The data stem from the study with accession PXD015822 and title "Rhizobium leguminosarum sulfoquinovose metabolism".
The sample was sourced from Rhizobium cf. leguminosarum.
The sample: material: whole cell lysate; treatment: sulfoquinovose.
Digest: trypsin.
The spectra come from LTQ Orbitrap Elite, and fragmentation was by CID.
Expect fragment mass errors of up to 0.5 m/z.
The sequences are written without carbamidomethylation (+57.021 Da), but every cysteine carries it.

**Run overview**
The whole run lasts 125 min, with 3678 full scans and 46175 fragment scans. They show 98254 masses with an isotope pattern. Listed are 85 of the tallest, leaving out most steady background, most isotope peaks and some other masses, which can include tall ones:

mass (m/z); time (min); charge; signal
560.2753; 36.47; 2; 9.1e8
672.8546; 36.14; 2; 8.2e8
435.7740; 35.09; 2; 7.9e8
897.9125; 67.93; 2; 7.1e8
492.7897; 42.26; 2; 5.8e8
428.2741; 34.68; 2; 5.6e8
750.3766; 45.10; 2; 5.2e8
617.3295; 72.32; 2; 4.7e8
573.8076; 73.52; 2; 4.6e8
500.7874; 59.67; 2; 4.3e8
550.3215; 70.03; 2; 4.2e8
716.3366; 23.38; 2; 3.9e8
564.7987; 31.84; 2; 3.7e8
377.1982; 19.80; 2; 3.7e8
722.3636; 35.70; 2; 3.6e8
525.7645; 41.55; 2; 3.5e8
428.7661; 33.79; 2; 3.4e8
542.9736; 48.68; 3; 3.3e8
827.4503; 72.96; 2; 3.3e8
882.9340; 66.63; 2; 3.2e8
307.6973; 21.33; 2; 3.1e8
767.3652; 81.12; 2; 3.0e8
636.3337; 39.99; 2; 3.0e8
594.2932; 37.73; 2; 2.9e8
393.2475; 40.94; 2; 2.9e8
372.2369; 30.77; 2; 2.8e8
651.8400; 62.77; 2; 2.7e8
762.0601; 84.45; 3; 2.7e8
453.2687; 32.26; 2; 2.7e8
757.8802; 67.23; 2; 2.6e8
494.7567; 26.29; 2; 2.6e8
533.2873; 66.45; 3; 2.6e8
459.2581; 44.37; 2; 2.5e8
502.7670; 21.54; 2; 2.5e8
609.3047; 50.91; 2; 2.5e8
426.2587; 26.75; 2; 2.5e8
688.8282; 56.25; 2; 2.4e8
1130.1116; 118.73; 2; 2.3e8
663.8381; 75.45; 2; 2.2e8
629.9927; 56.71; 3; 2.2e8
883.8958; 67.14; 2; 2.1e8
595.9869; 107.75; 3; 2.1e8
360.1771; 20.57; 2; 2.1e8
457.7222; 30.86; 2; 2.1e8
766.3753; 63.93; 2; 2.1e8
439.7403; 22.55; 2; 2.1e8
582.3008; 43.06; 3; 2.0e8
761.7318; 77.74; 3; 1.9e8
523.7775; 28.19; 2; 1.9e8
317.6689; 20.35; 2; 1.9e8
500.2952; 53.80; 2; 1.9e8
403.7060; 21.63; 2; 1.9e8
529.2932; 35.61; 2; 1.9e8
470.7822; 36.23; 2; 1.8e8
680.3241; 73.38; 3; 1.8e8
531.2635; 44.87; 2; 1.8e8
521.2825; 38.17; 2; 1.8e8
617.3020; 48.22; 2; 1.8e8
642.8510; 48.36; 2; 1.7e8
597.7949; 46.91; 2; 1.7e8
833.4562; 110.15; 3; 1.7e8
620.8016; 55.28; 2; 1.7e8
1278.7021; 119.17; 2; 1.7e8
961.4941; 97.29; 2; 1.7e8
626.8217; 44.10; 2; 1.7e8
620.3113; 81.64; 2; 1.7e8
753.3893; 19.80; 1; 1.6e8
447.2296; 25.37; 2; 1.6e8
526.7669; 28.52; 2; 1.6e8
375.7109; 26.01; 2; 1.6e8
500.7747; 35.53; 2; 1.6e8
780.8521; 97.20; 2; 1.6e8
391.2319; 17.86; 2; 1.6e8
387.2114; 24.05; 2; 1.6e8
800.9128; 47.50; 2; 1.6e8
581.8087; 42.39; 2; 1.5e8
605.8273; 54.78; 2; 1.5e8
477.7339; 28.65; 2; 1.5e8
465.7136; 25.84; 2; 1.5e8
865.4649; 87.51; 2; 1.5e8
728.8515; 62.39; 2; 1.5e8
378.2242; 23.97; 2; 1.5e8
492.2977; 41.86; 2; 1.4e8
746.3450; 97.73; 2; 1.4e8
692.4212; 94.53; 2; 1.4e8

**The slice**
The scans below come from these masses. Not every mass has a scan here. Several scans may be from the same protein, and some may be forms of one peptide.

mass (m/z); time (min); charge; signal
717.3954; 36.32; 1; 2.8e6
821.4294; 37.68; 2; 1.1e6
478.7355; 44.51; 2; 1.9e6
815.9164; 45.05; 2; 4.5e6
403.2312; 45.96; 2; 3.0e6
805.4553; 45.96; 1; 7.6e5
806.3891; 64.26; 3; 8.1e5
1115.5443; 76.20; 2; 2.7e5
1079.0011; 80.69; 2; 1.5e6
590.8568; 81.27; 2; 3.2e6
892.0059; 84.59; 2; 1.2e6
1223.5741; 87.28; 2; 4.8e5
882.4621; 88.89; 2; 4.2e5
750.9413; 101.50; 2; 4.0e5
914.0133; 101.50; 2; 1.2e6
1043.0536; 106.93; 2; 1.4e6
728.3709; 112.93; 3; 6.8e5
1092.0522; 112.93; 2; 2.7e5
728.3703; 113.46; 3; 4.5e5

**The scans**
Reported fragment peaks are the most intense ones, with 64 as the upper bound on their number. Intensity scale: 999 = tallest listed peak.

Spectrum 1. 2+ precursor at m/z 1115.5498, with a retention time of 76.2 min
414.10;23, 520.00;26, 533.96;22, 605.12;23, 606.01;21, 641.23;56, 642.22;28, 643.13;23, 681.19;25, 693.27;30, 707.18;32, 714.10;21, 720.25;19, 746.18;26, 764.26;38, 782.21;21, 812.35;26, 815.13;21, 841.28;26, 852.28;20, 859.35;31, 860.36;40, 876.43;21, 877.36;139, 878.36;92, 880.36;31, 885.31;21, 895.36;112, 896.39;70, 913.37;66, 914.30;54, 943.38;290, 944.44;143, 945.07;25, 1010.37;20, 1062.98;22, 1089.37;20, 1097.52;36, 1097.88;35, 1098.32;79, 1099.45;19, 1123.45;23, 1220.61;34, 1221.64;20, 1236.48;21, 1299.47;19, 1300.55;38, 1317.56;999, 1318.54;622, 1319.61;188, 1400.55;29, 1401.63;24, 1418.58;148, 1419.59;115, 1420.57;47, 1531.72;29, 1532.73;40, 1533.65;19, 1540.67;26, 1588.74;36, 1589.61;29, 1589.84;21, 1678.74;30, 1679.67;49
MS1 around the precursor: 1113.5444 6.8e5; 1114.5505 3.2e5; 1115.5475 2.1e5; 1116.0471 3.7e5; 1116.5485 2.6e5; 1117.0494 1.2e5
ID: TSSYIFLTPPGSTSATVDETR
Match confidence: 99%
Protein: DUF2628 domain-containing protein (HLI17_04935, A0A7Y2W4I2, Rhizobium laguerreae)
Annotated peaks:
414.10;23 "unassigned", 520.00;26 "unassigned", 533.96;22 "unassigned", 605.12;23 "unassigned", 606.01;21 "unassigned", 641.23;56 "unassigned", 642.22;28 "unassigned", 643.13;23 "unassigned", 681.19;25 "b6-H2O", 693.27;30 "unassigned", 707.18;32 "unassigned", 714.10;21 "unassigned", 720.25;19 "y6", 746.18;26 "unassigned", 764.26;38 "unassigned", 782.21;21 "unassigned", 812.35;26 "b7", 815.13;21 "unassigned", 841.28;26 "unassigned", 852.28;20 "unassigned", 859.35;31 "unassigned", 860.36;40 "y8-H2O", 876.43;21 "unassigned", 877.36;139 "unassigned", 878.36;92 "y8", 880.36;31 "unassigned", 885.31;21 "unassigned", 895.36;112 "b8-H2O", 896.39;70 "unassigned", 913.37;66 "b8", 914.30;54 "unassigned", 943.38;290 "unassigned", 944.44;143 "unassigned", 945.07;25 "unassigned", 1010.37;20 "b9", 1062.98;22 "unassigned", 1089.37;20 "unassigned", 1097.52;36 "unassigned", 1097.88;35 "unassigned", 1098.32;79 "unassigned", 1099.45;19 "unassigned", 1123.45;23 "y11", 1220.61;34 "y12", 1221.64;20 "y12 isotope", 1236.48;21 "unassigned", 1299.47;19 "y13-H2O", 1300.55;38 "y13-NH3", 1317.56;999 "y13", 1318.54;622 "y13 isotope", 1319.61;188 "unassigned", 1400.55;29 "y14-H2O", 1401.63;24 "unassigned", 1418.58;148 "y14", 1419.59;115 "y14 isotope", 1420.57;47 "unassigned", 1531.72;29 "y15", 1532.73;40 "unassigned", 1533.65;19 "unassigned", 1540.67;26 "unassigned", 1588.74;36 "unassigned", 1589.61;29 "unassigned", 1589.84;21 "unassigned", 1678.74;30 "y16", 1679.67;49 "unassigned"

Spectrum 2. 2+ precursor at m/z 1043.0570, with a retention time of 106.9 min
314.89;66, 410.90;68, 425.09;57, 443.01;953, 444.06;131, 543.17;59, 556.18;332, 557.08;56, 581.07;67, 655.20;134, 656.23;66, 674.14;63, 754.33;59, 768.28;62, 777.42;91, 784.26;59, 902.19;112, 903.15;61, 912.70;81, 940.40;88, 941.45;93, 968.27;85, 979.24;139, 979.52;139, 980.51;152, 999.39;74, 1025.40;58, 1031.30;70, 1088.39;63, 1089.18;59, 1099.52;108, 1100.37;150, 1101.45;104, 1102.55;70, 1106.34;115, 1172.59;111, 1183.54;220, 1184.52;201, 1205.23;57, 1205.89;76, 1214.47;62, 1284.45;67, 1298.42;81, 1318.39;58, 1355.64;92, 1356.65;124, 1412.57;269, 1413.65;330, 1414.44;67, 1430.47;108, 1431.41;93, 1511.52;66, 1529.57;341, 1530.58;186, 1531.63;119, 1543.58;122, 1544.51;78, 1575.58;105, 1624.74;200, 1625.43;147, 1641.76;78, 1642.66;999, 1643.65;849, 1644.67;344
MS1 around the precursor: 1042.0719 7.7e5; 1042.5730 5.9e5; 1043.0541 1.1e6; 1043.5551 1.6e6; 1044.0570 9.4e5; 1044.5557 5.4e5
ID: ISLDLMGGDFGPQVVIPGAAK
Match confidence: 99%
Protein: Phosphate acyltransferase (plsX, B5ZXV7, Rhizobium leguminosarum)
Annotated peaks:
314.89;66 "unassigned", 410.90;68 "unassigned", 425.09;57 "y5-H2O", 443.01;953 "y5", 444.06;131 "y5 isotope", 543.17;59 "unassigned", 556.18;332 "y6", 557.08;56 "y6 isotope", 581.07;67 "unassigned", 655.20;134 "y7 or b6-H2O", 656.23;66 "unassigned", 674.14;63 "unassigned", 754.33;59 "y8", 768.28;62 "unassigned", 777.42;91 "unassigned", 784.26;59 "unassigned", 902.19;112 "b9", 903.15;61 "b9 isotope", 912.70;81 "unassigned", 940.40;88 "unassigned", 941.45;93 "unassigned", 968.27;85 "unassigned", 979.24;139 "unassigned", 979.52;139 "y10", 980.51;152 "unassigned", 999.39;74 "unassigned", 1025.40;58 "unassigned", 1031.30;70 "b10-H2O", 1088.39;63 "b11-H2O", 1089.18;59 "unassigned", 1099.52;108 "unassigned", 1100.37;150 "unassigned", 1101.45;104 "unassigned", 1102.55;70 "unassigned", 1106.34;115 "b11", 1172.59;111 "unassigned", 1183.54;220 "y12", 1184.52;201 "y12 isotope", 1205.23;57 "unassigned", 1205.89;76 "unassigned", 1214.47;62 "unassigned", 1284.45;67 "unassigned", 1298.42;81 "y13", 1318.39;58 "unassigned", 1355.64;92 "y14", 1356.65;124 "unassigned", 1412.57;269 "y15", 1413.65;330 "unassigned", 1414.44;67 "unassigned", 1430.47;108 "b14", 1431.41;93 "b14 isotope", 1511.52;66 "b15-H2O", 1529.57;341 "b15", 1530.58;186 "b15 isotope", 1531.63;119 "unassigned", 1543.58;122 "y16", 1544.51;78 "y16 isotope", 1575.58;105 "unassigned", 1624.74;200 "b16-H2O", 1625.43;147 "unassigned", 1641.76;78 "unassigned", 1642.66;999 "b16", 1643.65;849 "b16 isotope", 1644.67;344 "unassigned"

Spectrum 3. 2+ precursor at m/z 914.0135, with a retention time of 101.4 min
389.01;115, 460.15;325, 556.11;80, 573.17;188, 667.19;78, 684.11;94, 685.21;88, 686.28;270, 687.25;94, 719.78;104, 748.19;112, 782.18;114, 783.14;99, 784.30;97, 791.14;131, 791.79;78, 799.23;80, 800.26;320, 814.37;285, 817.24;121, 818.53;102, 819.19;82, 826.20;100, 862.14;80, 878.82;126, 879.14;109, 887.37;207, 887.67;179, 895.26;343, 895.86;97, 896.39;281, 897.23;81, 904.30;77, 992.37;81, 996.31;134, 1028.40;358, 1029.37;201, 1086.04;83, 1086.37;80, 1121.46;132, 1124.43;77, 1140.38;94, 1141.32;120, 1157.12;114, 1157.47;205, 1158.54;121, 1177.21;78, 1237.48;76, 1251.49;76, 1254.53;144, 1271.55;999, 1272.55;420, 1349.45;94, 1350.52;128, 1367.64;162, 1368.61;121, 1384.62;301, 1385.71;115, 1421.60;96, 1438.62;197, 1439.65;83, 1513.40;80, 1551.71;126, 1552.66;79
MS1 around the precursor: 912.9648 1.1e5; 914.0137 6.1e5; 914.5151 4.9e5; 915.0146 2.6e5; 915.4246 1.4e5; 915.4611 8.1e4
ID: LNSQINELTQLLALEK
Match confidence: 99%
Protein: Peptidoglycan-binding protein (A4U53_05540, A0A179BGI0, Rhizobium leguminosarum)
Annotated peaks:
389.01;115 "y3", 460.15;325 "y4", 556.11;80 "b5", 573.17;188 "y5", 667.19;78 "unassigned", 684.11;94 "unassigned", 685.21;88 "unassigned", 686.28;270 "y6", 687.25;94 "y6 isotope", 719.78;104 "unassigned", 748.19;112 "unassigned", 782.18;114 "b7-NH3", 783.14;99 "unassigned", 784.30;97 "unassigned", 791.14;131 "unassigned", 791.79;78 "unassigned", 799.23;80 "b7", 800.26;320 "y14(2+)", 814.37;285 "y7", 817.24;121 "unassigned", 818.53;102 "unassigned", 819.19;82 "unassigned", 826.20;100 "unassigned", 862.14;80 "unassigned", 878.82;126 "unassigned", 879.14;109 "unassigned", 887.37;207 "unassigned", 887.67;179 "unassigned", 895.26;343 "b8-NH3", 895.86;97 "unassigned", 896.39;281 "unassigned", 897.23;81 "unassigned", 904.30;77 "unassigned", 992.37;81 "unassigned", 996.31;134 "b9-NH3", 1028.40;358 "y9", 1029.37;201 "y9 isotope", 1086.04;83 "unassigned", 1086.37;80 "unassigned", 1121.46;132 "unassigned", 1124.43;77 "b10-NH3", 1140.38;94 "unassigned", 1141.32;120 "b10", 1157.12;114 "unassigned", 1157.47;205 "y10", 1158.54;121 "y10 isotope", 1177.21;78 "unassigned", 1237.48;76 "b11-NH3", 1251.49;76 "unassigned", 1254.53;144 "b11", 1271.55;999 "y11", 1272.55;420 "y11 isotope", 1349.45;94 "unassigned", 1350.52;128 "b12-NH3", 1367.64;162 "b12", 1368.61;121 "b12 isotope", 1384.62;301 "y12", 1385.71;115 "y12 isotope", 1421.60;96 "b13-NH3", 1438.62;197 "b13", 1439.65;83 "b13 isotope", 1513.40;80 "unassigned", 1551.71;126 "b14", 1552.66;79 "b14 isotope"

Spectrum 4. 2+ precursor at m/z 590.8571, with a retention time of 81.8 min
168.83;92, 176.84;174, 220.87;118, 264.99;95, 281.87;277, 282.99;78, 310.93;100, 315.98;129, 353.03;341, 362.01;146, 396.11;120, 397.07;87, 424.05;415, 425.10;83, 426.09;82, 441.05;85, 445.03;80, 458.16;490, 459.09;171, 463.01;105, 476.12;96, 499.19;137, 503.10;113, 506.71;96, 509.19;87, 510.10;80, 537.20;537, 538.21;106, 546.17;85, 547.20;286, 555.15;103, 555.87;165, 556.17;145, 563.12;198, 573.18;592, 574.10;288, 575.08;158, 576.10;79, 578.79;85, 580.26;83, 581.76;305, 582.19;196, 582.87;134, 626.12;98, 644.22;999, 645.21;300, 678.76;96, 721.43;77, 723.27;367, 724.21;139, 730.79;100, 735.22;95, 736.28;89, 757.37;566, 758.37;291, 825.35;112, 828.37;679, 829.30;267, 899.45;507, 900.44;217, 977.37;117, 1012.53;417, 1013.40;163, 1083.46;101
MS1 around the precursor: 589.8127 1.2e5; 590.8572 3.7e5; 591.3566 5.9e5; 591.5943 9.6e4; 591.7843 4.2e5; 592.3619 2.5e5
ID: PAIAAIWPTLK
Match confidence: 99%
Protein: Phosphate acyltransferase (plsX, B5ZXV7, Rhizobium leguminosarum)
Annotated peaks:
168.83;92 "b2", 176.84;174 "unassigned", 220.87;118 "unassigned", 264.99;95 "unassigned", 281.87;277 "unassigned", 282.99;78 "unassigned", 310.93;100 "unassigned", 315.98;129 "unassigned", 353.03;341 "b4", 362.01;146 "unassigned", 396.11;120 "a5", 397.07;87 "unassigned", 424.05;415 "b5", 425.10;83 "b5 isotope", 426.09;82 "unassigned", 441.05;85 "unassigned", 445.03;80 "unassigned", 458.16;490 "y4", 459.09;171 "y4 isotope", 463.01;105 "unassigned", 476.12;96 "unassigned", 499.19;137 "unassigned", 503.10;113 "unassigned", 506.71;96 "y9(2+)", 509.19;87 "a6", 510.10;80 "unassigned", 537.20;537 "b6", 538.21;106 "b6 isotope", 546.17;85 "unassigned", 547.20;286 "unassigned", 555.15;103 "unassigned", 555.87;165 "unassigned", 556.17;145 "unassigned", 563.12;198 "unassigned", 573.18;592 "unassigned", 574.10;288 "unassigned", 575.08;158 "unassigned", 576.10;79 "unassigned", 578.79;85 "unassigned", 580.26;83 "unassigned", 581.76;305 "p-H2O(2+)", 582.19;196 "unassigned", 582.87;134 "unassigned", 626.12;98 "unassigned", 644.22;999 "y5", 645.21;300 "y5 isotope", 678.76;96 "unassigned", 721.43;77 "unassigned", 723.27;367 "b7", 724.21;139 "b7 isotope", 730.79;100 "unassigned", 735.22;95 "unassigned", 736.28;89 "unassigned", 757.37;566 "y6", 758.37;291 "y6 isotope", 825.35;112 "unassigned", 828.37;679 "y7", 829.30;267 "y7 isotope", 899.45;507 "y8", 900.44;217 "y8 isotope", 977.37;117 "unassigned", 1012.53;417 "y9", 1013.40;163 "y9 isotope", 1083.46;101 "y10"

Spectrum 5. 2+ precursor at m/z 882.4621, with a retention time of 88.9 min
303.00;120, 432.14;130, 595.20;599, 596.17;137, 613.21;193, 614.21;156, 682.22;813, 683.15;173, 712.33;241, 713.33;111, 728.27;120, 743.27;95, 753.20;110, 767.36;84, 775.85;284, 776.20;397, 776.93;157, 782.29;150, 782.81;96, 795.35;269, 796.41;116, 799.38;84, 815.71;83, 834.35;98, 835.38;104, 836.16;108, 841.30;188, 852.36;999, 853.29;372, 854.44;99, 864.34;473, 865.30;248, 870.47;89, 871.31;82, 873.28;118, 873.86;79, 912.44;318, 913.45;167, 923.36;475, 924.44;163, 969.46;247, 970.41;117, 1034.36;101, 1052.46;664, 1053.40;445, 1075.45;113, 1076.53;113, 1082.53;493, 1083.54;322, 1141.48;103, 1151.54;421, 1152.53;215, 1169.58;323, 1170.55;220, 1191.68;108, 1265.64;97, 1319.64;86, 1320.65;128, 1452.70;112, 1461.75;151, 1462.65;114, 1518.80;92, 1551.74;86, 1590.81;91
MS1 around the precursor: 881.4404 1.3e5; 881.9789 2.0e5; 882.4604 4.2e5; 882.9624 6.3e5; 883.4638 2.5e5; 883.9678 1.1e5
ID: LVTDALVEAGLSYEGAR
Match confidence: 99%
Protein: Glycine--tRNA ligase beta subunit (glyS, A0A7Y2RAB5, Rhizobium laguerreae)
Annotated peaks:
303.00;120 "y3", 432.14;130 "y4", 595.20;599 "y5", 596.17;137 "y5 isotope", 613.21;193 "b6", 614.21;156 "unassigned", 682.22;813 "y6", 683.15;173 "y6 isotope", 712.33;241 "b7", 713.33;111 "b7 isotope", 728.27;120 "unassigned", 743.27;95 "unassigned", 753.20;110 "unassigned", 767.36;84 "unassigned", 775.85;284 "unassigned", 776.20;397 "y15(2+)", 776.93;157 "unassigned", 782.29;150 "unassigned", 782.81;96 "unassigned", 795.35;269 "y7", 796.41;116 "y7 isotope", 799.38;84 "unassigned", 815.71;83 "unassigned", 834.35;98 "y8-H2O", 835.38;104 "y8-NH3", 836.16;108 "unassigned", 841.30;188 "b8", 852.36;999 "y8", 853.29;372 "y8 isotope", 854.44;99 "unassigned", 864.34;473 "unassigned", 865.30;248 "unassigned", 870.47;89 "unassigned", 871.31;82 "unassigned", 873.28;118 "p-H2O(2+)", 873.86;79 "unassigned", 912.44;318 "b9", 913.45;167 "b9 isotope", 923.36;475 "y9", 924.44;163 "y9 isotope", 969.46;247 "b10", 970.41;117 "b10 isotope", 1034.36;101 "unassigned", 1052.46;664 "y10", 1053.40;445 "y10 isotope", 1075.45;113 "unassigned", 1076.53;113 "unassigned", 1082.53;493 "b11", 1083.54;322 "b11 isotope", 1141.48;103 "unassigned", 1151.54;421 "y11", 1152.53;215 "y11 isotope", 1169.58;323 "b12", 1170.55;220 "b12 isotope", 1191.68;108 "unassigned", 1265.64;97 "unassigned", 1319.64;86 "unassigned", 1320.65;128 "unassigned", 1452.70;112 "unassigned", 1461.75;151 "b14", 1462.65;114 "b14 isotope", 1518.80;92 "b15", 1551.74;86 "y15", 1590.81;91 "unassigned"

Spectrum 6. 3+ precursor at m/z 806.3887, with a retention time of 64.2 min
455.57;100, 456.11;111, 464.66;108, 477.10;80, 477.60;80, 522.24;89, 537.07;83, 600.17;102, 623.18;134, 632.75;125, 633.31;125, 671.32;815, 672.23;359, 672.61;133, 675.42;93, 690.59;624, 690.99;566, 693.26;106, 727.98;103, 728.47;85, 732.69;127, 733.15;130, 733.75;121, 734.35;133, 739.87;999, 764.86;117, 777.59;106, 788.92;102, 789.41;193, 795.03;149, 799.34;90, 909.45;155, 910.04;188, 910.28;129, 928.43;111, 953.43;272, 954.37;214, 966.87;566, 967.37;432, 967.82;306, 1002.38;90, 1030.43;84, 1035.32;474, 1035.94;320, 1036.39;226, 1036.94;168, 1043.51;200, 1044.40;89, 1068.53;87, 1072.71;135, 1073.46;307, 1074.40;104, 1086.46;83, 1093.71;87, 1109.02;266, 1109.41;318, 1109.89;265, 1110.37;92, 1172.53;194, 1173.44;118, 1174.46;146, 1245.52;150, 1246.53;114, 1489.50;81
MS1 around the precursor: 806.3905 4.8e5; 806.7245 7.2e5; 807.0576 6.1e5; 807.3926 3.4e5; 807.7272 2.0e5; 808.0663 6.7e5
ID: SIFHDCELAVAMDEKPSQALR
Match confidence: 50%
Also possible: SLFHDCELAVAMDEKPSQALR [50%]
Leucine and isoleucine cannot be told apart here.
Protein: a variant or close relative of Phosphate acyltransferase (plsX, B5ZXV7, Rhizobium leguminosarum)
Annotated peaks (first sequence):
455.57;100 "unassigned", 456.11;111 "unassigned", 464.66;108 "unassigned", 477.10;80 "unassigned", 477.60;80 "unassigned", 522.24;89 "y9(2+)", 537.07;83 "unassigned", 600.17;102 "b5", 623.18;134 "y11(2+)", 632.75;125 "unassigned", 633.31;125 "unassigned", 671.32;815 "y6", 672.23;359 "y6 isotope", 672.61;133 "unassigned", 675.42;93 "unassigned", 690.59;624 "y18(3+)", 690.99;566 "unassigned", 693.26;106 "unassigned", 727.98;103 "unassigned", 728.47;85 "unassigned", 732.69;127 "unassigned", 733.15;130 "unassigned", 733.75;121 "unassigned", 734.35;133 "unassigned", 739.87;999 "y19(3+)", 764.86;117 "y14(2+)", 777.59;106 "y20(3+)", 788.92;102 "unassigned", 789.41;193 "unassigned", 795.03;149 "unassigned", 799.34;90 "y7", 909.45;155 "y16(2+)", 910.04;188 "unassigned", 910.28;129 "unassigned", 928.43;111 "y8", 953.43;272 "unassigned", 954.37;214 "unassigned", 966.87;566 "y17(2+)", 967.37;432 "unassigned", 967.82;306 "unassigned", 1002.38;90 "b8", 1030.43;84 "b18(2+)", 1035.32;474 "y18(2+)", 1035.94;320 "unassigned", 1036.39;226 "unassigned", 1036.94;168 "unassigned", 1043.51;200 "y9", 1044.40;89 "y9 isotope", 1068.53;87 "unassigned", 1072.71;135 "unassigned", 1073.46;307 "b9", 1074.40;104 "b9 isotope", 1086.46;83 "unassigned", 1093.71;87 "unassigned", 1109.02;266 "unassigned", 1109.41;318 "y19(2+)", 1109.89;265 "unassigned", 1110.37;92 "unassigned", 1172.53;194 "b10", 1173.44;118 "b10 isotope", 1174.46;146 "y10", 1245.52;150 "y11", 1246.53;114 "y11 isotope", 1489.50;81 "b13"

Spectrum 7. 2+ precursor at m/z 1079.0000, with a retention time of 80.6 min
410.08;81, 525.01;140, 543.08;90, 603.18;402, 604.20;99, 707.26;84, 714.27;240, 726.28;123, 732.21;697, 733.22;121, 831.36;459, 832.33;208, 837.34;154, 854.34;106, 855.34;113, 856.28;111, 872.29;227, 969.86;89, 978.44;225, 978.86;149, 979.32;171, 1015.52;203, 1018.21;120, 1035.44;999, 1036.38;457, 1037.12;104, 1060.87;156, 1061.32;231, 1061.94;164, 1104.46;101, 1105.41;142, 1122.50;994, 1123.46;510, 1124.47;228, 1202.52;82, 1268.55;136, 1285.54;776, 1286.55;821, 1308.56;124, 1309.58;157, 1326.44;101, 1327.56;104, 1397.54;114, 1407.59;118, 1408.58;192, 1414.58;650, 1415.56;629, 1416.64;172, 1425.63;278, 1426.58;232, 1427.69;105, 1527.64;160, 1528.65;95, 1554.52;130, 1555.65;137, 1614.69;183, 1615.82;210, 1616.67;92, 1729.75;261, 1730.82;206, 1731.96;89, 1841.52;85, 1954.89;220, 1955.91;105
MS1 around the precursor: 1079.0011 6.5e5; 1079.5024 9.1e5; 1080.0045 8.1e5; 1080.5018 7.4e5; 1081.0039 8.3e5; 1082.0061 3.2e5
ID: EANIDSLEYSGFVEGNDLGK
Match confidence: 99%
Protein: Phosphate acyltransferase (plsX, B5ZXV7, Rhizobium leguminosarum)
Annotated peaks:
410.08;81 "b4-H2O", 525.01;140 "unassigned", 543.08;90 "b5", 603.18;402 "y6", 604.20;99 "y6 isotope", 707.26;84 "unassigned", 714.27;240 "y7-H2O", 726.28;123 "b7-NH3", 732.21;697 "y7", 733.22;121 "y7 isotope", 831.36;459 "y8", 832.33;208 "y8 isotope", 837.34;154 "unassigned", 854.34;106 "b8-H2O", 855.34;113 "b8-NH3", 856.28;111 "unassigned", 872.29;227 "b8", 969.86;89 "unassigned", 978.44;225 "y9", 978.86;149 "y18(2+)", 979.32;171 "unassigned", 1015.52;203 "unassigned", 1018.21;120 "unassigned", 1035.44;999 "y10 or b9", 1036.38;457 "unassigned", 1037.12;104 "unassigned", 1060.87;156 "unassigned", 1061.32;231 "unassigned", 1061.94;164 "unassigned", 1104.46;101 "b10-H2O or y11-H2O", 1105.41;142 "b10-NH3", 1122.50;994 "y11", 1123.46;510 "y11 isotope", 1124.47;228 "unassigned", 1202.52;82 "unassigned", 1268.55;136 "y12-NH3", 1285.54;776 "y12", 1286.55;821 "unassigned", 1308.56;124 "b12-H2O", 1309.58;157 "b12-NH3", 1326.44;101 "b12", 1327.56;104 "b12 isotope", 1397.54;114 "y13-NH3", 1407.59;118 "b13-H2O", 1408.58;192 "b13-NH3", 1414.58;650 "y13", 1415.56;629 "y13 isotope", 1416.64;172 "unassigned", 1425.63;278 "b13", 1426.58;232 "b13 isotope", 1427.69;105 "unassigned", 1527.64;160 "y14", 1528.65;95 "y14 isotope", 1554.52;130 "b14", 1555.65;137 "b14 isotope", 1614.69;183 "y15", 1615.82;210 "y15 isotope", 1616.67;92 "unassigned", 1729.75;261 "y16", 1730.82;206 "y16 isotope", 1731.96;89 "unassigned", 1841.52;85 "unassigned", 1954.89;220 "unassigned", 1955.91;105 "unassigned"

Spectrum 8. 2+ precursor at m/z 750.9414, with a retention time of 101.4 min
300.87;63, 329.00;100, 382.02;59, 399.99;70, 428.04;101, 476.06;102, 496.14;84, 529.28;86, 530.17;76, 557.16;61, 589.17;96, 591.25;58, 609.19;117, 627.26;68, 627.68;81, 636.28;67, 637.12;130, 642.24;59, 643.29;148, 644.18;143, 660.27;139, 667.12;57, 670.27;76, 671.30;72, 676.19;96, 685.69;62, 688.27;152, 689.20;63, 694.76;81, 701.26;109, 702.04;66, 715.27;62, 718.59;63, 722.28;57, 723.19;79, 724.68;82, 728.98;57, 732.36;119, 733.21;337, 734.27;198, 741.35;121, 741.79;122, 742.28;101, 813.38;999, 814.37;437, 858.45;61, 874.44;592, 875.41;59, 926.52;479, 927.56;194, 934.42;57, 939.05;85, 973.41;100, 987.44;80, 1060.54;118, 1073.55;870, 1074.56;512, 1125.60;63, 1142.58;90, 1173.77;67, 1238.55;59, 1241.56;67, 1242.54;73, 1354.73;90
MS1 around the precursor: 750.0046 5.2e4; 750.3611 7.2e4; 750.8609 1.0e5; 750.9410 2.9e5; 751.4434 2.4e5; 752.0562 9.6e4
ID: VN(deam)GGVFLGLNGIVIK
Match confidence: 90%
Protein: Phosphate acyltransferase (plsX, B5ZXV7, Rhizobium leguminosarum)
Annotated peaks:
300.87;63 "unassigned", 329.00;100 "b4", 382.02;59 "unassigned", 399.99;70 "unassigned", 428.04;101 "b5", 476.06;102 "unassigned", 496.14;84 "unassigned", 529.28;86 "y5", 530.17;76 "unassigned", 557.16;61 "b6-H2O", 589.17;96 "unassigned", 591.25;58 "unassigned", 609.19;117 "unassigned", 627.26;68 "unassigned", 627.68;81 "unassigned", 636.28;67 "unassigned", 637.12;130 "unassigned", 642.24;59 "unassigned", 643.29;148 "y6", 644.18;143 "unassigned", 660.27;139 "a7", 667.12;57 "unassigned", 670.27;76 "b7-H2O", 671.30;72 "unassigned", 676.19;96 "unassigned", 685.69;62 "unassigned", 688.27;152 "b7", 689.20;63 "b7 isotope", 694.76;81 "unassigned", 701.26;109 "y14(2+)", 702.04;66 "unassigned", 715.27;62 "unassigned", 718.59;63 "unassigned", 722.28;57 "unassigned", 723.19;79 "unassigned", 724.68;82 "unassigned", 728.98;57 "unassigned", 732.36;119 "unassigned", 733.21;337 "unassigned", 734.27;198 "unassigned", 741.35;121 "unassigned", 741.79;122 "p-H2O(2+)", 742.28;101 "unassigned", 813.38;999 "y8", 814.37;437 "y8 isotope", 858.45;61 "b9", 874.44;592 "unassigned", 875.41;59 "unassigned", 926.52;479 "y9", 927.56;194 "y9 isotope", 934.42;57 "unassigned", 939.05;85 "unassigned", 973.41;100 "unassigned", 987.44;80 "unassigned", 1060.54;118 "unassigned", 1073.55;870 "y10", 1074.56;512 "y10 isotope", 1125.60;63 "b12-NH3", 1142.58;90 "b12", 1173.77;67 "unassigned", 1238.55;59 "unassigned", 1241.56;67 "b13", 1242.54;73 "unassigned", 1354.73;90 "b14"

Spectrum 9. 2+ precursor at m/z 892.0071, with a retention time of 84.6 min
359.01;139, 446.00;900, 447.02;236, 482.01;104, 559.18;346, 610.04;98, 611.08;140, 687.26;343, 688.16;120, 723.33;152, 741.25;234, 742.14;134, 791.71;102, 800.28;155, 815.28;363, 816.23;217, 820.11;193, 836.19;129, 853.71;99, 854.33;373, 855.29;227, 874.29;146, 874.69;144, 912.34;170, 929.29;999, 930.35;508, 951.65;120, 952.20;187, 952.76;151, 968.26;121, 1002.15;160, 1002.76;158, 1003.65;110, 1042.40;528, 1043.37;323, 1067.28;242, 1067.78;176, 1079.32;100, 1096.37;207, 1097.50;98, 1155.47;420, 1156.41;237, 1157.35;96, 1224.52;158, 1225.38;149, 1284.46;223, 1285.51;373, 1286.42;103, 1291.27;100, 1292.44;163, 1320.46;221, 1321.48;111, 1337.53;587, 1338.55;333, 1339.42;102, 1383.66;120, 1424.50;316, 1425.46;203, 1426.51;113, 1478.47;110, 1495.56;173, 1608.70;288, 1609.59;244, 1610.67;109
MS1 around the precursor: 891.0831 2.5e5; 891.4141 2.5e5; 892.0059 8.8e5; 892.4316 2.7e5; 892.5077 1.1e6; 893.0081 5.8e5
ID: ALSQVELLNQQISALR
Match confidence: 99%
Protein: Peptidoglycan-binding protein (A4U53_05540, A0A179BGI0, Rhizobium leguminosarum)
Annotated peaks:
359.01;139 "y3", 446.00;900 "y4", 447.02;236 "y4 isotope", 482.01;104 "b5-NH3", 559.18;346 "y5", 610.04;98 "b6-H2O", 611.08;140 "b6-NH3", 687.26;343 "y6", 688.16;120 "y6 isotope", 723.33;152 "unassigned", 741.25;234 "b7", 742.14;134 "b7 isotope", 791.71;102 "unassigned", 800.28;155 "unassigned", 815.28;363 "y7", 816.23;217 "y7 isotope", 820.11;193 "unassigned", 836.19;129 "unassigned", 853.71;99 "unassigned", 854.33;373 "b8", 855.29;227 "b8 isotope", 874.29;146 "unassigned", 874.69;144 "unassigned", 912.34;170 "y8-NH3", 929.29;999 "y8", 930.35;508 "y8 isotope", 951.65;120 "unassigned", 952.20;187 "unassigned", 952.76;151 "unassigned", 968.26;121 "b9", 1002.15;160 "unassigned", 1002.76;158 "unassigned", 1003.65;110 "unassigned", 1042.40;528 "y9", 1043.37;323 "y9 isotope", 1067.28;242 "unassigned", 1067.78;176 "unassigned", 1079.32;100 "b10-NH3", 1096.37;207 "b10", 1097.50;98 "b10 isotope", 1155.47;420 "y10", 1156.41;237 "y10 isotope", 1157.35;96 "unassigned", 1224.52;158 "b11", 1225.38;149 "b11 isotope", 1284.46;223 "y11", 1285.51;373 "unassigned", 1286.42;103 "unassigned", 1291.27;100 "unassigned", 1292.44;163 "unassigned", 1320.46;221 "b12-NH3", 1321.48;111 "b12-NH3 isotope", 1337.53;587 "b12", 1338.55;333 "b12 isotope", 1339.42;102 "unassigned", 1383.66;120 "y12", 1424.50;316 "b13", 1425.46;203 "b13 isotope", 1426.51;113 "unassigned", 1478.47;110 "unassigned", 1495.56;173 "b14", 1608.70;288 "b15", 1609.59;244 "b15 isotope", 1610.67;109 "unassigned"

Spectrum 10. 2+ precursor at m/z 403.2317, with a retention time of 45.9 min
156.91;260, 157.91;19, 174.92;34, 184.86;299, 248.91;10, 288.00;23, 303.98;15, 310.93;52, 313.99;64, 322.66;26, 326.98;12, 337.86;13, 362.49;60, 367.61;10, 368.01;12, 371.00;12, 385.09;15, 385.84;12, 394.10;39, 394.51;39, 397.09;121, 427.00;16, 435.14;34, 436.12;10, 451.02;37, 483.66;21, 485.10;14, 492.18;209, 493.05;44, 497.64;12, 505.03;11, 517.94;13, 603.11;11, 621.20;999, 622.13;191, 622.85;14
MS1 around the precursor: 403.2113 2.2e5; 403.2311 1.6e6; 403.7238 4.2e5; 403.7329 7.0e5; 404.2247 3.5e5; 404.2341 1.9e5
ID: AIEGFLR
Match confidence: 99%
Protein: Glycine--tRNA ligase beta subunit (glyS, A0A7Y2RAB5, Rhizobium laguerreae)
Annotated peaks:
156.91;260 "y1-H2O or a2", 157.91;19 "unassigned", 174.92;34 "y1", 184.86;299 "b2", 248.91;10 "unassigned", 288.00;23 "y2", 303.98;15 "unassigned", 310.93;52 "y5(2+)", 313.99;64 "b3", 322.66;26 "unassigned", 326.98;12 "unassigned", 337.86;13 "unassigned", 362.49;60 "unassigned", 367.61;10 "unassigned", 368.01;12 "unassigned", 371.00;12 "unassigned", 385.09;15 "unassigned", 385.84;12 "unassigned", 394.10;39 "p-H2O(2+)", 394.51;39 "unassigned", 397.09;121 "unassigned", 427.00;16 "unassigned", 435.14;34 "y3", 436.12;10 "y3 isotope", 451.02;37 "unassigned", 483.66;21 "unassigned", 485.10;14 "unassigned", 492.18;209 "y4", 493.05;44 "y4 isotope", 497.64;12 "unassigned", 505.03;11 "unassigned", 517.94;13 "unassigned", 603.11;11 "unassigned", 621.20;999 "y5", 622.13;191 "y5 isotope", 622.85;14 "unassigned"

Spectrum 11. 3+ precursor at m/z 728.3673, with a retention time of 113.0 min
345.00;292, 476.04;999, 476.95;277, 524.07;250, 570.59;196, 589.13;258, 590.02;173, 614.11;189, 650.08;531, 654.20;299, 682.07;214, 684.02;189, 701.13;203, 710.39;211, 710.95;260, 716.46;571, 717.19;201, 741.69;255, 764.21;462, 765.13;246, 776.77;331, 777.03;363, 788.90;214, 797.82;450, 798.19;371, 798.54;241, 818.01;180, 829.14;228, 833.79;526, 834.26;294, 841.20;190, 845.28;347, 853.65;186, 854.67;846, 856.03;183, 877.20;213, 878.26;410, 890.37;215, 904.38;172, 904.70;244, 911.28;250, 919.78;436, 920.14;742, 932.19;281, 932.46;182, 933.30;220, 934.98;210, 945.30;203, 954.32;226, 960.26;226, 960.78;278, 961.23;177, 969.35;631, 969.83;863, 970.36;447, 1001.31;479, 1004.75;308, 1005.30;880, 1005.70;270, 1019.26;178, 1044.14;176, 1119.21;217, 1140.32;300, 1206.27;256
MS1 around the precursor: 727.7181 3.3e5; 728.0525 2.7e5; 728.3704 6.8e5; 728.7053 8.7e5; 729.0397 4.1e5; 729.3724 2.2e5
ID: HDLIDAVLTSDADDLLMVAR
Match confidence: 90%
Protein: a variant or close relative of Glycine--tRNA ligase beta subunit (glyS, A0A7Y2RAB5, Rhizobium laguerreae)
Annotated peaks:
345.00;292 "y3", 476.04;999 "y4", 476.95;277 "y4 isotope", 524.07;250 "b10-H2O(2+)", 570.59;196 "unassigned", 589.13;258 "y5", 590.02;173 "unassigned", 614.11;189 "unassigned", 650.08;531 "unassigned", 654.20;299 "unassigned", 682.07;214 "unassigned", 684.02;189 "unassigned", 701.13;203 "unassigned", 710.39;211 "y13(2+)", 710.95;260 "unassigned", 716.46;571 "unassigned", 717.19;201 "unassigned", 741.69;255 "b14(2+)", 764.21;462 "b7", 765.13;246 "b7 isotope", 776.77;331 "unassigned", 777.03;363 "unassigned", 788.90;214 "b15-H2O(2+)", 797.82;450 "b15(2+)", 798.19;371 "unassigned", 798.54;241 "unassigned", 818.01;180 "unassigned", 829.14;228 "unassigned", 833.79;526 "unassigned", 834.26;294 "unassigned", 841.20;190 "unassigned", 845.28;347 "unassigned", 853.65;186 "unassigned", 854.67;846 "b16(2+)", 856.03;183 "unassigned", 877.20;213 "b8", 878.26;410 "unassigned", 890.37;215 "unassigned", 904.38;172 "unassigned", 904.70;244 "unassigned", 911.28;250 "unassigned", 919.78;436 "unassigned", 920.14;742 "b17(2+)", 932.19;281 "y8", 932.46;182 "unassigned", 933.30;220 "unassigned", 934.98;210 "unassigned", 945.30;203 "unassigned", 954.32;226 "unassigned", 960.26;226 "b9-H2O or b18-H2O(2+)", 960.78;278 "unassigned", 961.23;177 "unassigned", 969.35;631 "unassigned", 969.83;863 "b18(2+)", 970.36;447 "unassigned", 1001.31;479 "unassigned", 1004.75;308 "unassigned", 1005.30;880 "b19(2+)", 1005.70;270 "unassigned", 1019.26;178 "unassigned", 1044.14;176 "unassigned", 1119.21;217 "unassigned", 1140.32;300 "unassigned", 1206.27;256 "unassigned"

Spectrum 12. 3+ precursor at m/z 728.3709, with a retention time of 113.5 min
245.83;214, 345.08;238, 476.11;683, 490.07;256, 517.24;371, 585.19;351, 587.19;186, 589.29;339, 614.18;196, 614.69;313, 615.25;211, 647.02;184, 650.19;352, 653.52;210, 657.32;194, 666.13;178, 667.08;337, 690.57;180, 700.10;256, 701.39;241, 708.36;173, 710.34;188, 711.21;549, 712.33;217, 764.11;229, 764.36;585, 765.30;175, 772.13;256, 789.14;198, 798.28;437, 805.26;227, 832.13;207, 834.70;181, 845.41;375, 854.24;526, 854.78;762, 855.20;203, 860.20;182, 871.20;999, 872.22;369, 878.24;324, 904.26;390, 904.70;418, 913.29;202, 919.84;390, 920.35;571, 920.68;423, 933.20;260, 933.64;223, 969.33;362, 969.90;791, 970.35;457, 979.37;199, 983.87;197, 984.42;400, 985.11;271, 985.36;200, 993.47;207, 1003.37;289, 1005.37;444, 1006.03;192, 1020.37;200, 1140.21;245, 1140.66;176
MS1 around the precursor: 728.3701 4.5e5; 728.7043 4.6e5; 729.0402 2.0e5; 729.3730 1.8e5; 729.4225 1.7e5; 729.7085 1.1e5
Same precursor as scan 11. The peaks in common include that scan's b16(2+), b17(2+), b18(2+), b19(2+), y3, y4, y5 and y13(2+).
ID: HDLIDAVLTSDADDLLMVAR
Match confidence: 90%
Protein: a variant or close relative of Glycine--tRNA ligase beta subunit (glyS, A0A7Y2RAB5, Rhizobium laguerreae)
Annotated peaks:
245.83;214 "unassigned", 345.08;238 "y3", 476.11;683 "y4", 490.07;256 "unassigned", 517.24;371 "unassigned", 585.19;351 "unassigned", 587.19;186 "unassigned", 589.29;339 "y5", 614.18;196 "unassigned", 614.69;313 "unassigned", 615.25;211 "unassigned", 647.02;184 "unassigned", 650.19;352 "unassigned", 653.52;210 "unassigned", 657.32;194 "unassigned", 666.13;178 "unassigned", 667.08;337 "unassigned", 690.57;180 "unassigned", 700.10;256 "unassigned", 701.39;241 "unassigned", 708.36;173 "unassigned", 710.34;188 "y13(2+)", 711.21;549 "unassigned", 712.33;217 "unassigned", 764.11;229 "unassigned", 764.36;585 "b7", 765.30;175 "b7 isotope", 772.13;256 "unassigned", 789.14;198 "unassigned", 798.28;437 "b15(2+)", 805.26;227 "unassigned", 832.13;207 "unassigned", 834.70;181 "unassigned", 845.41;375 "unassigned", 854.24;526 "unassigned", 854.78;762 "b16(2+)", 855.20;203 "unassigned", 860.20;182 "unassigned", 871.20;999 "unassigned", 872.22;369 "unassigned", 878.24;324 "unassigned", 904.26;390 "unassigned", 904.70;418 "unassigned", 913.29;202 "unassigned", 919.84;390 "unassigned", 920.35;571 "b17(2+)", 920.68;423 "unassigned", 933.20;260 "unassigned", 933.64;223 "unassigned", 969.33;362 "unassigned", 969.90;791 "b18(2+)", 970.35;457 "unassigned", 979.37;199 "unassigned", 983.87;197 "unassigned", 984.42;400 "unassigned", 985.11;271 "unassigned", 985.36;200 "unassigned", 993.47;207 "unassigned", 1003.37;289 "y9", 1005.37;444 "b19(2+)", 1006.03;192 "unassigned", 1020.37;200 "unassigned", 1140.21;245 "unassigned", 1140.66;176 "unassigned"

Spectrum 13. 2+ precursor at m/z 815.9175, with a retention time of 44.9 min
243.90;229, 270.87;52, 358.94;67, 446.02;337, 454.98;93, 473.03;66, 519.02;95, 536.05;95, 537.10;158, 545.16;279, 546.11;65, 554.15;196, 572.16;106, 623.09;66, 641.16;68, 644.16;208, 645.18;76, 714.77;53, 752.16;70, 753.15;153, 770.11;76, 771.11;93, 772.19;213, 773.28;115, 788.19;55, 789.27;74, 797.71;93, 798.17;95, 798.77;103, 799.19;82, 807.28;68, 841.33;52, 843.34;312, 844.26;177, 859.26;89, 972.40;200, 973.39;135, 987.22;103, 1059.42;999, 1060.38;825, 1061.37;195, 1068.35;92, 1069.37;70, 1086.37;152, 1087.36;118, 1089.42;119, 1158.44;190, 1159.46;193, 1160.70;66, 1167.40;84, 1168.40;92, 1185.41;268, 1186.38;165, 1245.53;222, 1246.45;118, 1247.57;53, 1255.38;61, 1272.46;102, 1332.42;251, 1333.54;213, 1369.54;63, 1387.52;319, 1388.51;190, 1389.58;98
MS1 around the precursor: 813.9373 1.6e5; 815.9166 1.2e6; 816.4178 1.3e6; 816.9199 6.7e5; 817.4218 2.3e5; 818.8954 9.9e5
ID: GAGLSSVSEAQVVSDPK
Match confidence: 99%
Protein: Glycine--tRNA ligase beta subunit (glyS, A0A7Y2RAB5, Rhizobium laguerreae)
Annotated peaks:
243.90;229 "y2", 270.87;52 "unassigned", 358.94;67 "y3", 446.02;337 "y4", 454.98;93 "b6-H2O", 473.03;66 "b6", 519.02;95 "unassigned", 536.05;95 "unassigned", 537.10;158 "unassigned", 545.16;279 "y5", 546.11;65 "y5 isotope", 554.15;196 "b7-H2O", 572.16;106 "b7", 623.09;66 "y12(2+)", 641.16;68 "b8-H2O", 644.16;208 "y6", 645.18;76 "y6 isotope", 714.77;53 "unassigned", 752.16;70 "unassigned", 753.15;153 "unassigned", 770.11;76 "b9-H2O", 771.11;93 "unassigned", 772.19;213 "y7", 773.28;115 "y7 isotope", 788.19;55 "b9", 789.27;74 "unassigned", 797.71;93 "unassigned", 798.17;95 "unassigned", 798.77;103 "unassigned", 799.19;82 "unassigned", 807.28;68 "unassigned", 841.33;52 "b10-H2O", 843.34;312 "y8", 844.26;177 "y8 isotope", 859.26;89 "b10", 972.40;200 "y9", 973.39;135 "y9 isotope", 987.22;103 "b11", 1059.42;999 "y10", 1060.38;825 "y10 isotope", 1061.37;195 "unassigned", 1068.35;92 "b12-H2O", 1069.37;70 "unassigned", 1086.37;152 "b12", 1087.36;118 "b12 isotope", 1089.42;119 "unassigned", 1158.44;190 "y11", 1159.46;193 "unassigned", 1160.70;66 "unassigned", 1167.40;84 "b13-H2O", 1168.40;92 "b13-NH3", 1185.41;268 "b13", 1186.38;165 "b13 isotope", 1245.53;222 "y12", 1246.45;118 "y12 isotope", 1247.57;53 "unassigned", 1255.38;61 "b14-NH3", 1272.46;102 "b14", 1332.42;251 "y13", 1333.54;213 "y13 isotope", 1369.54;63 "b15-H2O", 1387.52;319 "b15", 1388.51;190 "b15 isotope", 1389.58;98 "unassigned"

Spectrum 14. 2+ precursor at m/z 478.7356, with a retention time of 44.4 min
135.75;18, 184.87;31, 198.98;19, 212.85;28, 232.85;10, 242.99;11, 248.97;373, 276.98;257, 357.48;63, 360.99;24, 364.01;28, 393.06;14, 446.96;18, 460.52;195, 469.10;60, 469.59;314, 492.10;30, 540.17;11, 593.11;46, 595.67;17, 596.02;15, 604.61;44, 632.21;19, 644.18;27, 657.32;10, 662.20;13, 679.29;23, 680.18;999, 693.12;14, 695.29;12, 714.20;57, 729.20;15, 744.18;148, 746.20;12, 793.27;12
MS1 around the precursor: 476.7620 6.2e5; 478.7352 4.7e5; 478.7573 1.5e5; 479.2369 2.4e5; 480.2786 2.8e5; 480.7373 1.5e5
ID: YISTMWR
Match confidence: 99%
Protein: Phosphate acyltransferase (plsX, B5ZXV7, Rhizobium leguminosarum)
Annotated peaks:
135.75;18 "unassigned", 184.87;31 "unassigned", 198.98;19 "unassigned", 212.85;28 "unassigned", 232.85;10 "unassigned", 242.99;11 "unassigned", 248.97;373 "a2", 276.98;257 "b2", 357.48;63 "unassigned", 360.99;24 "y2", 364.01;28 "b3", 393.06;14 "unassigned", 446.96;18 "unassigned", 460.52;195 "unassigned", 469.10;60 "unassigned", 469.59;314 "p-H2O(2+)", 492.10;30 "y3", 540.17;11 "unassigned", 593.11;46 "y4", 595.67;17 "unassigned", 596.02;15 "unassigned", 604.61;44 "unassigned", 632.21;19 "unassigned", 644.18;27 "unassigned", 657.32;10 "unassigned", 662.20;13 "unassigned", 679.29;23 "unassigned", 680.18;999 "y5", 693.12;14 "unassigned", 695.29;12 "unassigned", 714.20;57 "unassigned", 729.20;15 "unassigned", 744.18;148 "unassigned", 746.20;12 "unassigned", 793.27;12 "unassigned"

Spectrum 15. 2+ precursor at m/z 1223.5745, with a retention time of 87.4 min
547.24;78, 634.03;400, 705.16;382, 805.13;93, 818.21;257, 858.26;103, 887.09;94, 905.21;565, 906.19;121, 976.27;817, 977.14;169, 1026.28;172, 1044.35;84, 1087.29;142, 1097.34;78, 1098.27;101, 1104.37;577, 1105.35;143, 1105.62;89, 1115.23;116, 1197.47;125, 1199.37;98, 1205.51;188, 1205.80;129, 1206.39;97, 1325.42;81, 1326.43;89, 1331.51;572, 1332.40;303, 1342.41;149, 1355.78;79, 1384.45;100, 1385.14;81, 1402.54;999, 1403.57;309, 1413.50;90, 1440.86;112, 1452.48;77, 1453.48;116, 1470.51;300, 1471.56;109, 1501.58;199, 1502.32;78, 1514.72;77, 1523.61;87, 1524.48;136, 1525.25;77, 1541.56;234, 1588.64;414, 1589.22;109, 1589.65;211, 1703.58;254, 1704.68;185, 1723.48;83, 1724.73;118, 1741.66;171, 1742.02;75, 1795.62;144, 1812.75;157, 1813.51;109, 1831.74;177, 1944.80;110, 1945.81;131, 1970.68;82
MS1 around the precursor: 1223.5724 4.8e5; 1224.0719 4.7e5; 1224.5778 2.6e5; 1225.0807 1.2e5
ID: GSNQDLQDSVANLQASLASAEGDR
Match confidence: 99%
Protein: Peptidoglycan-binding protein (A4U53_05540, A0A179BGI0, Rhizobium leguminosarum)
Annotated peaks:
547.24;78 "y5", 634.03;400 "y6", 705.16;382 "y7", 805.13;93 "unassigned", 818.21;257 "y8", 858.26;103 "b8", 887.09;94 "unassigned", 905.21;565 "y9", 906.19;121 "y9 isotope", 976.27;817 "y10", 977.14;169 "y10 isotope", 1026.28;172 "b10-H2O", 1044.35;84 "b10", 1087.29;142 "a11 or y11-NH3", 1097.34;78 "b11-H2O", 1098.27;101 "b11-NH3", 1104.37;577 "y11", 1105.35;143 "y11 isotope", 1105.62;89 "unassigned", 1115.23;116 "b11", 1197.47;125 "unassigned", 1199.37;98 "y12-H2O", 1205.51;188 "unassigned", 1205.80;129 "unassigned", 1206.39;97 "unassigned", 1325.42;81 "b13-NH3", 1326.43;89 "unassigned", 1331.51;572 "y13", 1332.40;303 "y13 isotope", 1342.41;149 "b13", 1355.78;79 "unassigned", 1384.45;100 "y14-H2O", 1385.14;81 "unassigned", 1402.54;999 "y14", 1403.57;309 "y14 isotope", 1413.50;90 "unassigned", 1440.86;112 "unassigned", 1452.48;77 "b14-H2O", 1453.48;116 "b14-NH3", 1470.51;300 "b14", 1471.56;109 "b14 isotope", 1501.58;199 "y15", 1502.32;78 "unassigned", 1514.72;77 "unassigned", 1523.61;87 "b15-H2O", 1524.48;136 "b15-NH3", 1525.25;77 "unassigned", 1541.56;234 "b15", 1588.64;414 "y16", 1589.22;109 "unassigned", 1589.65;211 "unassigned", 1703.58;254 "y17", 1704.68;185 "y17 isotope", 1723.48;83 "unassigned", 1724.73;118 "b17-NH3", 1741.66;171 "b17", 1742.02;75 "unassigned", 1795.62;144 "b18-NH3", 1812.75;157 "b18", 1813.51;109 "unassigned", 1831.74;177 "y18", 1944.80;110 "y19", 1945.81;131 "y19 isotope", 1970.68;82 "b20"

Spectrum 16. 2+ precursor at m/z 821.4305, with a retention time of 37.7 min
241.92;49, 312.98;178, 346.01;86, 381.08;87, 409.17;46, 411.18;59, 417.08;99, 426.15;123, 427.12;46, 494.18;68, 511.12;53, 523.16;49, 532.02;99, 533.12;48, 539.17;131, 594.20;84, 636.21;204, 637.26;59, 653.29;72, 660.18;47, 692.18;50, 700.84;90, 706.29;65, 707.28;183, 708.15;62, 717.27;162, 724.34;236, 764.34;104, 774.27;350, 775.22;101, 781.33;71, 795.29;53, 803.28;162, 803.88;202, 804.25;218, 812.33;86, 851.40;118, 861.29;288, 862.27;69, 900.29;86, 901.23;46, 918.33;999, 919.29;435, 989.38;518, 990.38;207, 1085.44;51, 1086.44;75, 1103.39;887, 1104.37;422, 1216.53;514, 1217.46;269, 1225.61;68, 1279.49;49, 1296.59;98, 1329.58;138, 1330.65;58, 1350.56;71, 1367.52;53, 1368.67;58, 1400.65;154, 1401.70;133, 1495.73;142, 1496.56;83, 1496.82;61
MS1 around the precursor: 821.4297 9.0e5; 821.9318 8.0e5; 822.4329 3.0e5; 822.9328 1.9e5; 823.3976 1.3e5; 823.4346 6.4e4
ID: LQALLNAGSGGQDAAQK
Match confidence: 99%
Protein: Peptidoglycan-binding protein (A4U53_05540, A0A179BGI0, Rhizobium leguminosarum)
Annotated peaks:
241.92;49 "b2", 312.98;178 "b3", 346.01;86 "y3", 381.08;87 "unassigned", 409.17;46 "b4-NH3", 411.18;59 "unassigned", 417.08;99 "y4", 426.15;123 "b4", 427.12;46 "b4 isotope", 494.18;68 "unassigned", 511.12;53 "unassigned", 523.16;49 "unassigned", 532.02;99 "unassigned", 533.12;48 "unassigned", 539.17;131 "b5", 594.20;84 "unassigned", 636.21;204 "b6-NH3", 637.26;59 "b6-NH3 isotope", 653.29;72 "b6", 660.18;47 "y6", 692.18;50 "unassigned", 700.84;90 "y15(2+)", 706.29;65 "b7-H2O", 707.28;183 "b7-NH3", 708.15;62 "b7-NH3 isotope", 717.27;162 "y7", 724.34;236 "b7", 764.34;104 "b8-NH3", 774.27;350 "y8", 775.22;101 "y8 isotope", 781.33;71 "b8", 795.29;53 "unassigned", 803.28;162 "unassigned", 803.88;202 "unassigned", 804.25;218 "unassigned", 812.33;86 "p-H2O(2+)", 851.40;118 "b9-NH3", 861.29;288 "y9", 862.27;69 "y9 isotope", 900.29;86 "y10-H2O", 901.23;46 "unassigned", 918.33;999 "y10", 919.29;435 "y10 isotope", 989.38;518 "y11", 990.38;207 "y11 isotope", 1085.44;51 "y12-H2O", 1086.44;75 "y12-NH3", 1103.39;887 "y12", 1104.37;422 "y12 isotope", 1216.53;514 "y13", 1217.46;269 "y13 isotope", 1225.61;68 "b13", 1279.49;49 "b14-NH3", 1296.59;98 "b14", 1329.58;138 "y14", 1330.65;58 "y14 isotope", 1350.56;71 "b15-NH3", 1367.52;53 "b15", 1368.67;58 "unassigned", 1400.65;154 "y15", 1401.70;133 "y15 isotope", 1495.73;142 "b16", 1496.56;83 "b16 isotope", 1496.82;61 "unassigned"

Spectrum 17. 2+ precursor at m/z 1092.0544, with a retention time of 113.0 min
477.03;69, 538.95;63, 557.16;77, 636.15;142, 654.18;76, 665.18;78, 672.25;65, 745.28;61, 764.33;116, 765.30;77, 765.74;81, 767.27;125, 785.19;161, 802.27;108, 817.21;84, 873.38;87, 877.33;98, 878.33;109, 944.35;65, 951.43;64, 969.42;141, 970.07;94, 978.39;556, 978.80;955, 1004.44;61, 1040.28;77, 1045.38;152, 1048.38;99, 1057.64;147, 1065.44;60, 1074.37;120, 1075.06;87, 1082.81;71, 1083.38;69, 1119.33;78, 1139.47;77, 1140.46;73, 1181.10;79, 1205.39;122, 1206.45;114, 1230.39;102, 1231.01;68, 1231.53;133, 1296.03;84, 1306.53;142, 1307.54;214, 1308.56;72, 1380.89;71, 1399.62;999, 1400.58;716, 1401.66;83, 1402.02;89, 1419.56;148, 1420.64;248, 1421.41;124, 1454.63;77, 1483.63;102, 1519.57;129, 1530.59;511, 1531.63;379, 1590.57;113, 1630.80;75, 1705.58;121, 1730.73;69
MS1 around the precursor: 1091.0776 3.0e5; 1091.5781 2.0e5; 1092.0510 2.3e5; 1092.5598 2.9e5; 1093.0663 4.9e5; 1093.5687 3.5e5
The same neutral mass as scan 11, at another charge and at about the same time. The peaks in common include scan 11's b7, b8 and b18(2+).
ID: HDLIDAVLTSDADDLLMVAR
Match confidence: 90%
Protein: a variant or close relative of Glycine--tRNA ligase beta subunit (glyS, A0A7Y2RAB5, Rhizobium laguerreae)
Annotated peaks:
477.03;69 "unassigned", 538.95;63 "unassigned", 557.16;77 "unassigned", 636.15;142 "unassigned", 654.18;76 "y12(2+)", 665.18;78 "b6", 672.25;65 "unassigned", 745.28;61 "unassigned", 764.33;116 "b7", 765.30;77 "unassigned", 765.74;81 "unassigned", 767.27;125 "unassigned", 785.19;161 "unassigned", 802.27;108 "unassigned", 817.21;84 "unassigned", 873.38;87 "unassigned", 877.33;98 "b8", 878.33;109 "unassigned", 944.35;65 "unassigned", 951.43;64 "unassigned", 969.42;141 "b18(2+)", 970.07;94 "unassigned", 978.39;556 "b9", 978.80;955 "unassigned", 1004.44;61 "unassigned", 1040.28;77 "unassigned", 1045.38;152 "unassigned", 1048.38;99 "unassigned", 1057.64;147 "unassigned", 1065.44;60 "b10", 1074.37;120 "unassigned", 1075.06;87 "unassigned", 1082.81;71 "unassigned", 1083.38;69 "unassigned", 1119.33;78 "unassigned", 1139.47;77 "unassigned", 1140.46;73 "unassigned", 1181.10;79 "unassigned", 1205.39;122 "y11", 1206.45;114 "y11 isotope", 1230.39;102 "unassigned", 1231.01;68 "unassigned", 1231.53;133 "unassigned", 1296.03;84 "unassigned", 1306.53;142 "y12", 1307.54;214 "unassigned", 1308.56;72 "unassigned", 1380.89;71 "unassigned", 1399.62;999 "unassigned", 1400.58;716 "unassigned", 1401.66;83 "unassigned", 1402.02;89 "unassigned", 1419.56;148 "y13", 1420.64;248 "unassigned", 1421.41;124 "unassigned", 1454.63;77 "unassigned", 1483.63;102 "unassigned", 1519.57;129 "unassigned", 1530.59;511 "unassigned", 1531.63;379 "unassigned", 1590.57;113 "unassigned", 1630.80;75 "unassigned", 1705.58;121 "unassigned", 1730.73;69 "unassigned"

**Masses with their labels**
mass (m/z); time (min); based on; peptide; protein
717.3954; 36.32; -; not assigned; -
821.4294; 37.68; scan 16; LQALLNAGSGGQDAAQK; Peptidoglycan-binding protein (A0A179BGI0)
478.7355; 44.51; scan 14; YISTMWR; plsX
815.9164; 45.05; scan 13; GAGLSSVSEAQVVSDPK; glyS
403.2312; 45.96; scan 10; AIEGFLR; glyS
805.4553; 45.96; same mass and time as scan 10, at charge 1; AIEGFLR; glyS
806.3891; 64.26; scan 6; SIFHDCELAVAMDEKPSQALR (I or L uncertain); a variant or close relative of plsX
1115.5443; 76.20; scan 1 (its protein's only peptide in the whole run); TSSYIFLTPPGSTSATVDETR; DUF2628 domain-containing protein (A0A7Y2W4I2) (rests on one peptide)
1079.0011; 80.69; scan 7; EANIDSLEYSGFVEGNDLGK; plsX
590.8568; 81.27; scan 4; PAIAAIWPTLK; plsX
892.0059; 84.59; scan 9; ALSQVELLNQQISALR; Peptidoglycan-binding protein (A0A179BGI0)
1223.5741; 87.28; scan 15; GSNQDLQDSVANLQASLASAEGDR; Peptidoglycan-binding protein (A0A179BGI0)
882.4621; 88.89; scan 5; LVTDALVEAGLSYEGAR; glyS
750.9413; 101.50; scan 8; VN(deam)GGVFLGLNGIVIK; plsX
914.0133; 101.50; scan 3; LNSQINELTQLLALEK; Peptidoglycan-binding protein (A0A179BGI0)
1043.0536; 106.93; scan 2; ISLDLMGGDFGPQVVIPGAAK; plsX
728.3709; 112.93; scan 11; HDLIDAVLTSDADDLLMVAR; a variant or close relative of glyS
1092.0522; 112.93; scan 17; HDLIDAVLTSDADDLLMVAR; a variant or close relative of glyS
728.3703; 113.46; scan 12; HDLIDAVLTSDADDLLMVAR; a variant or close relative of glyS

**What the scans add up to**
- Scans 2, 4, 6, 7, 8 and 14: 6 peptides of Phosphate acyltransferase (plsX, B5ZXV7, Rhizobium leguminosarum) or of its close relatives.
- Scans 3, 9, 15 and 16: 4 peptides of Peptidoglycan-binding protein (A4U53_05540, A0A179BGI0, Rhizobium leguminosarum). These scans cover residues 58-97, 100-116 and 135-150 of its 343 residues.
- Scans 5, 10, 11, 12, 13 and 17: 4 peptides of Glycine--tRNA ligase beta subunit (glyS, A0A7Y2RAB5, Rhizobium laguerreae) or of its close relatives.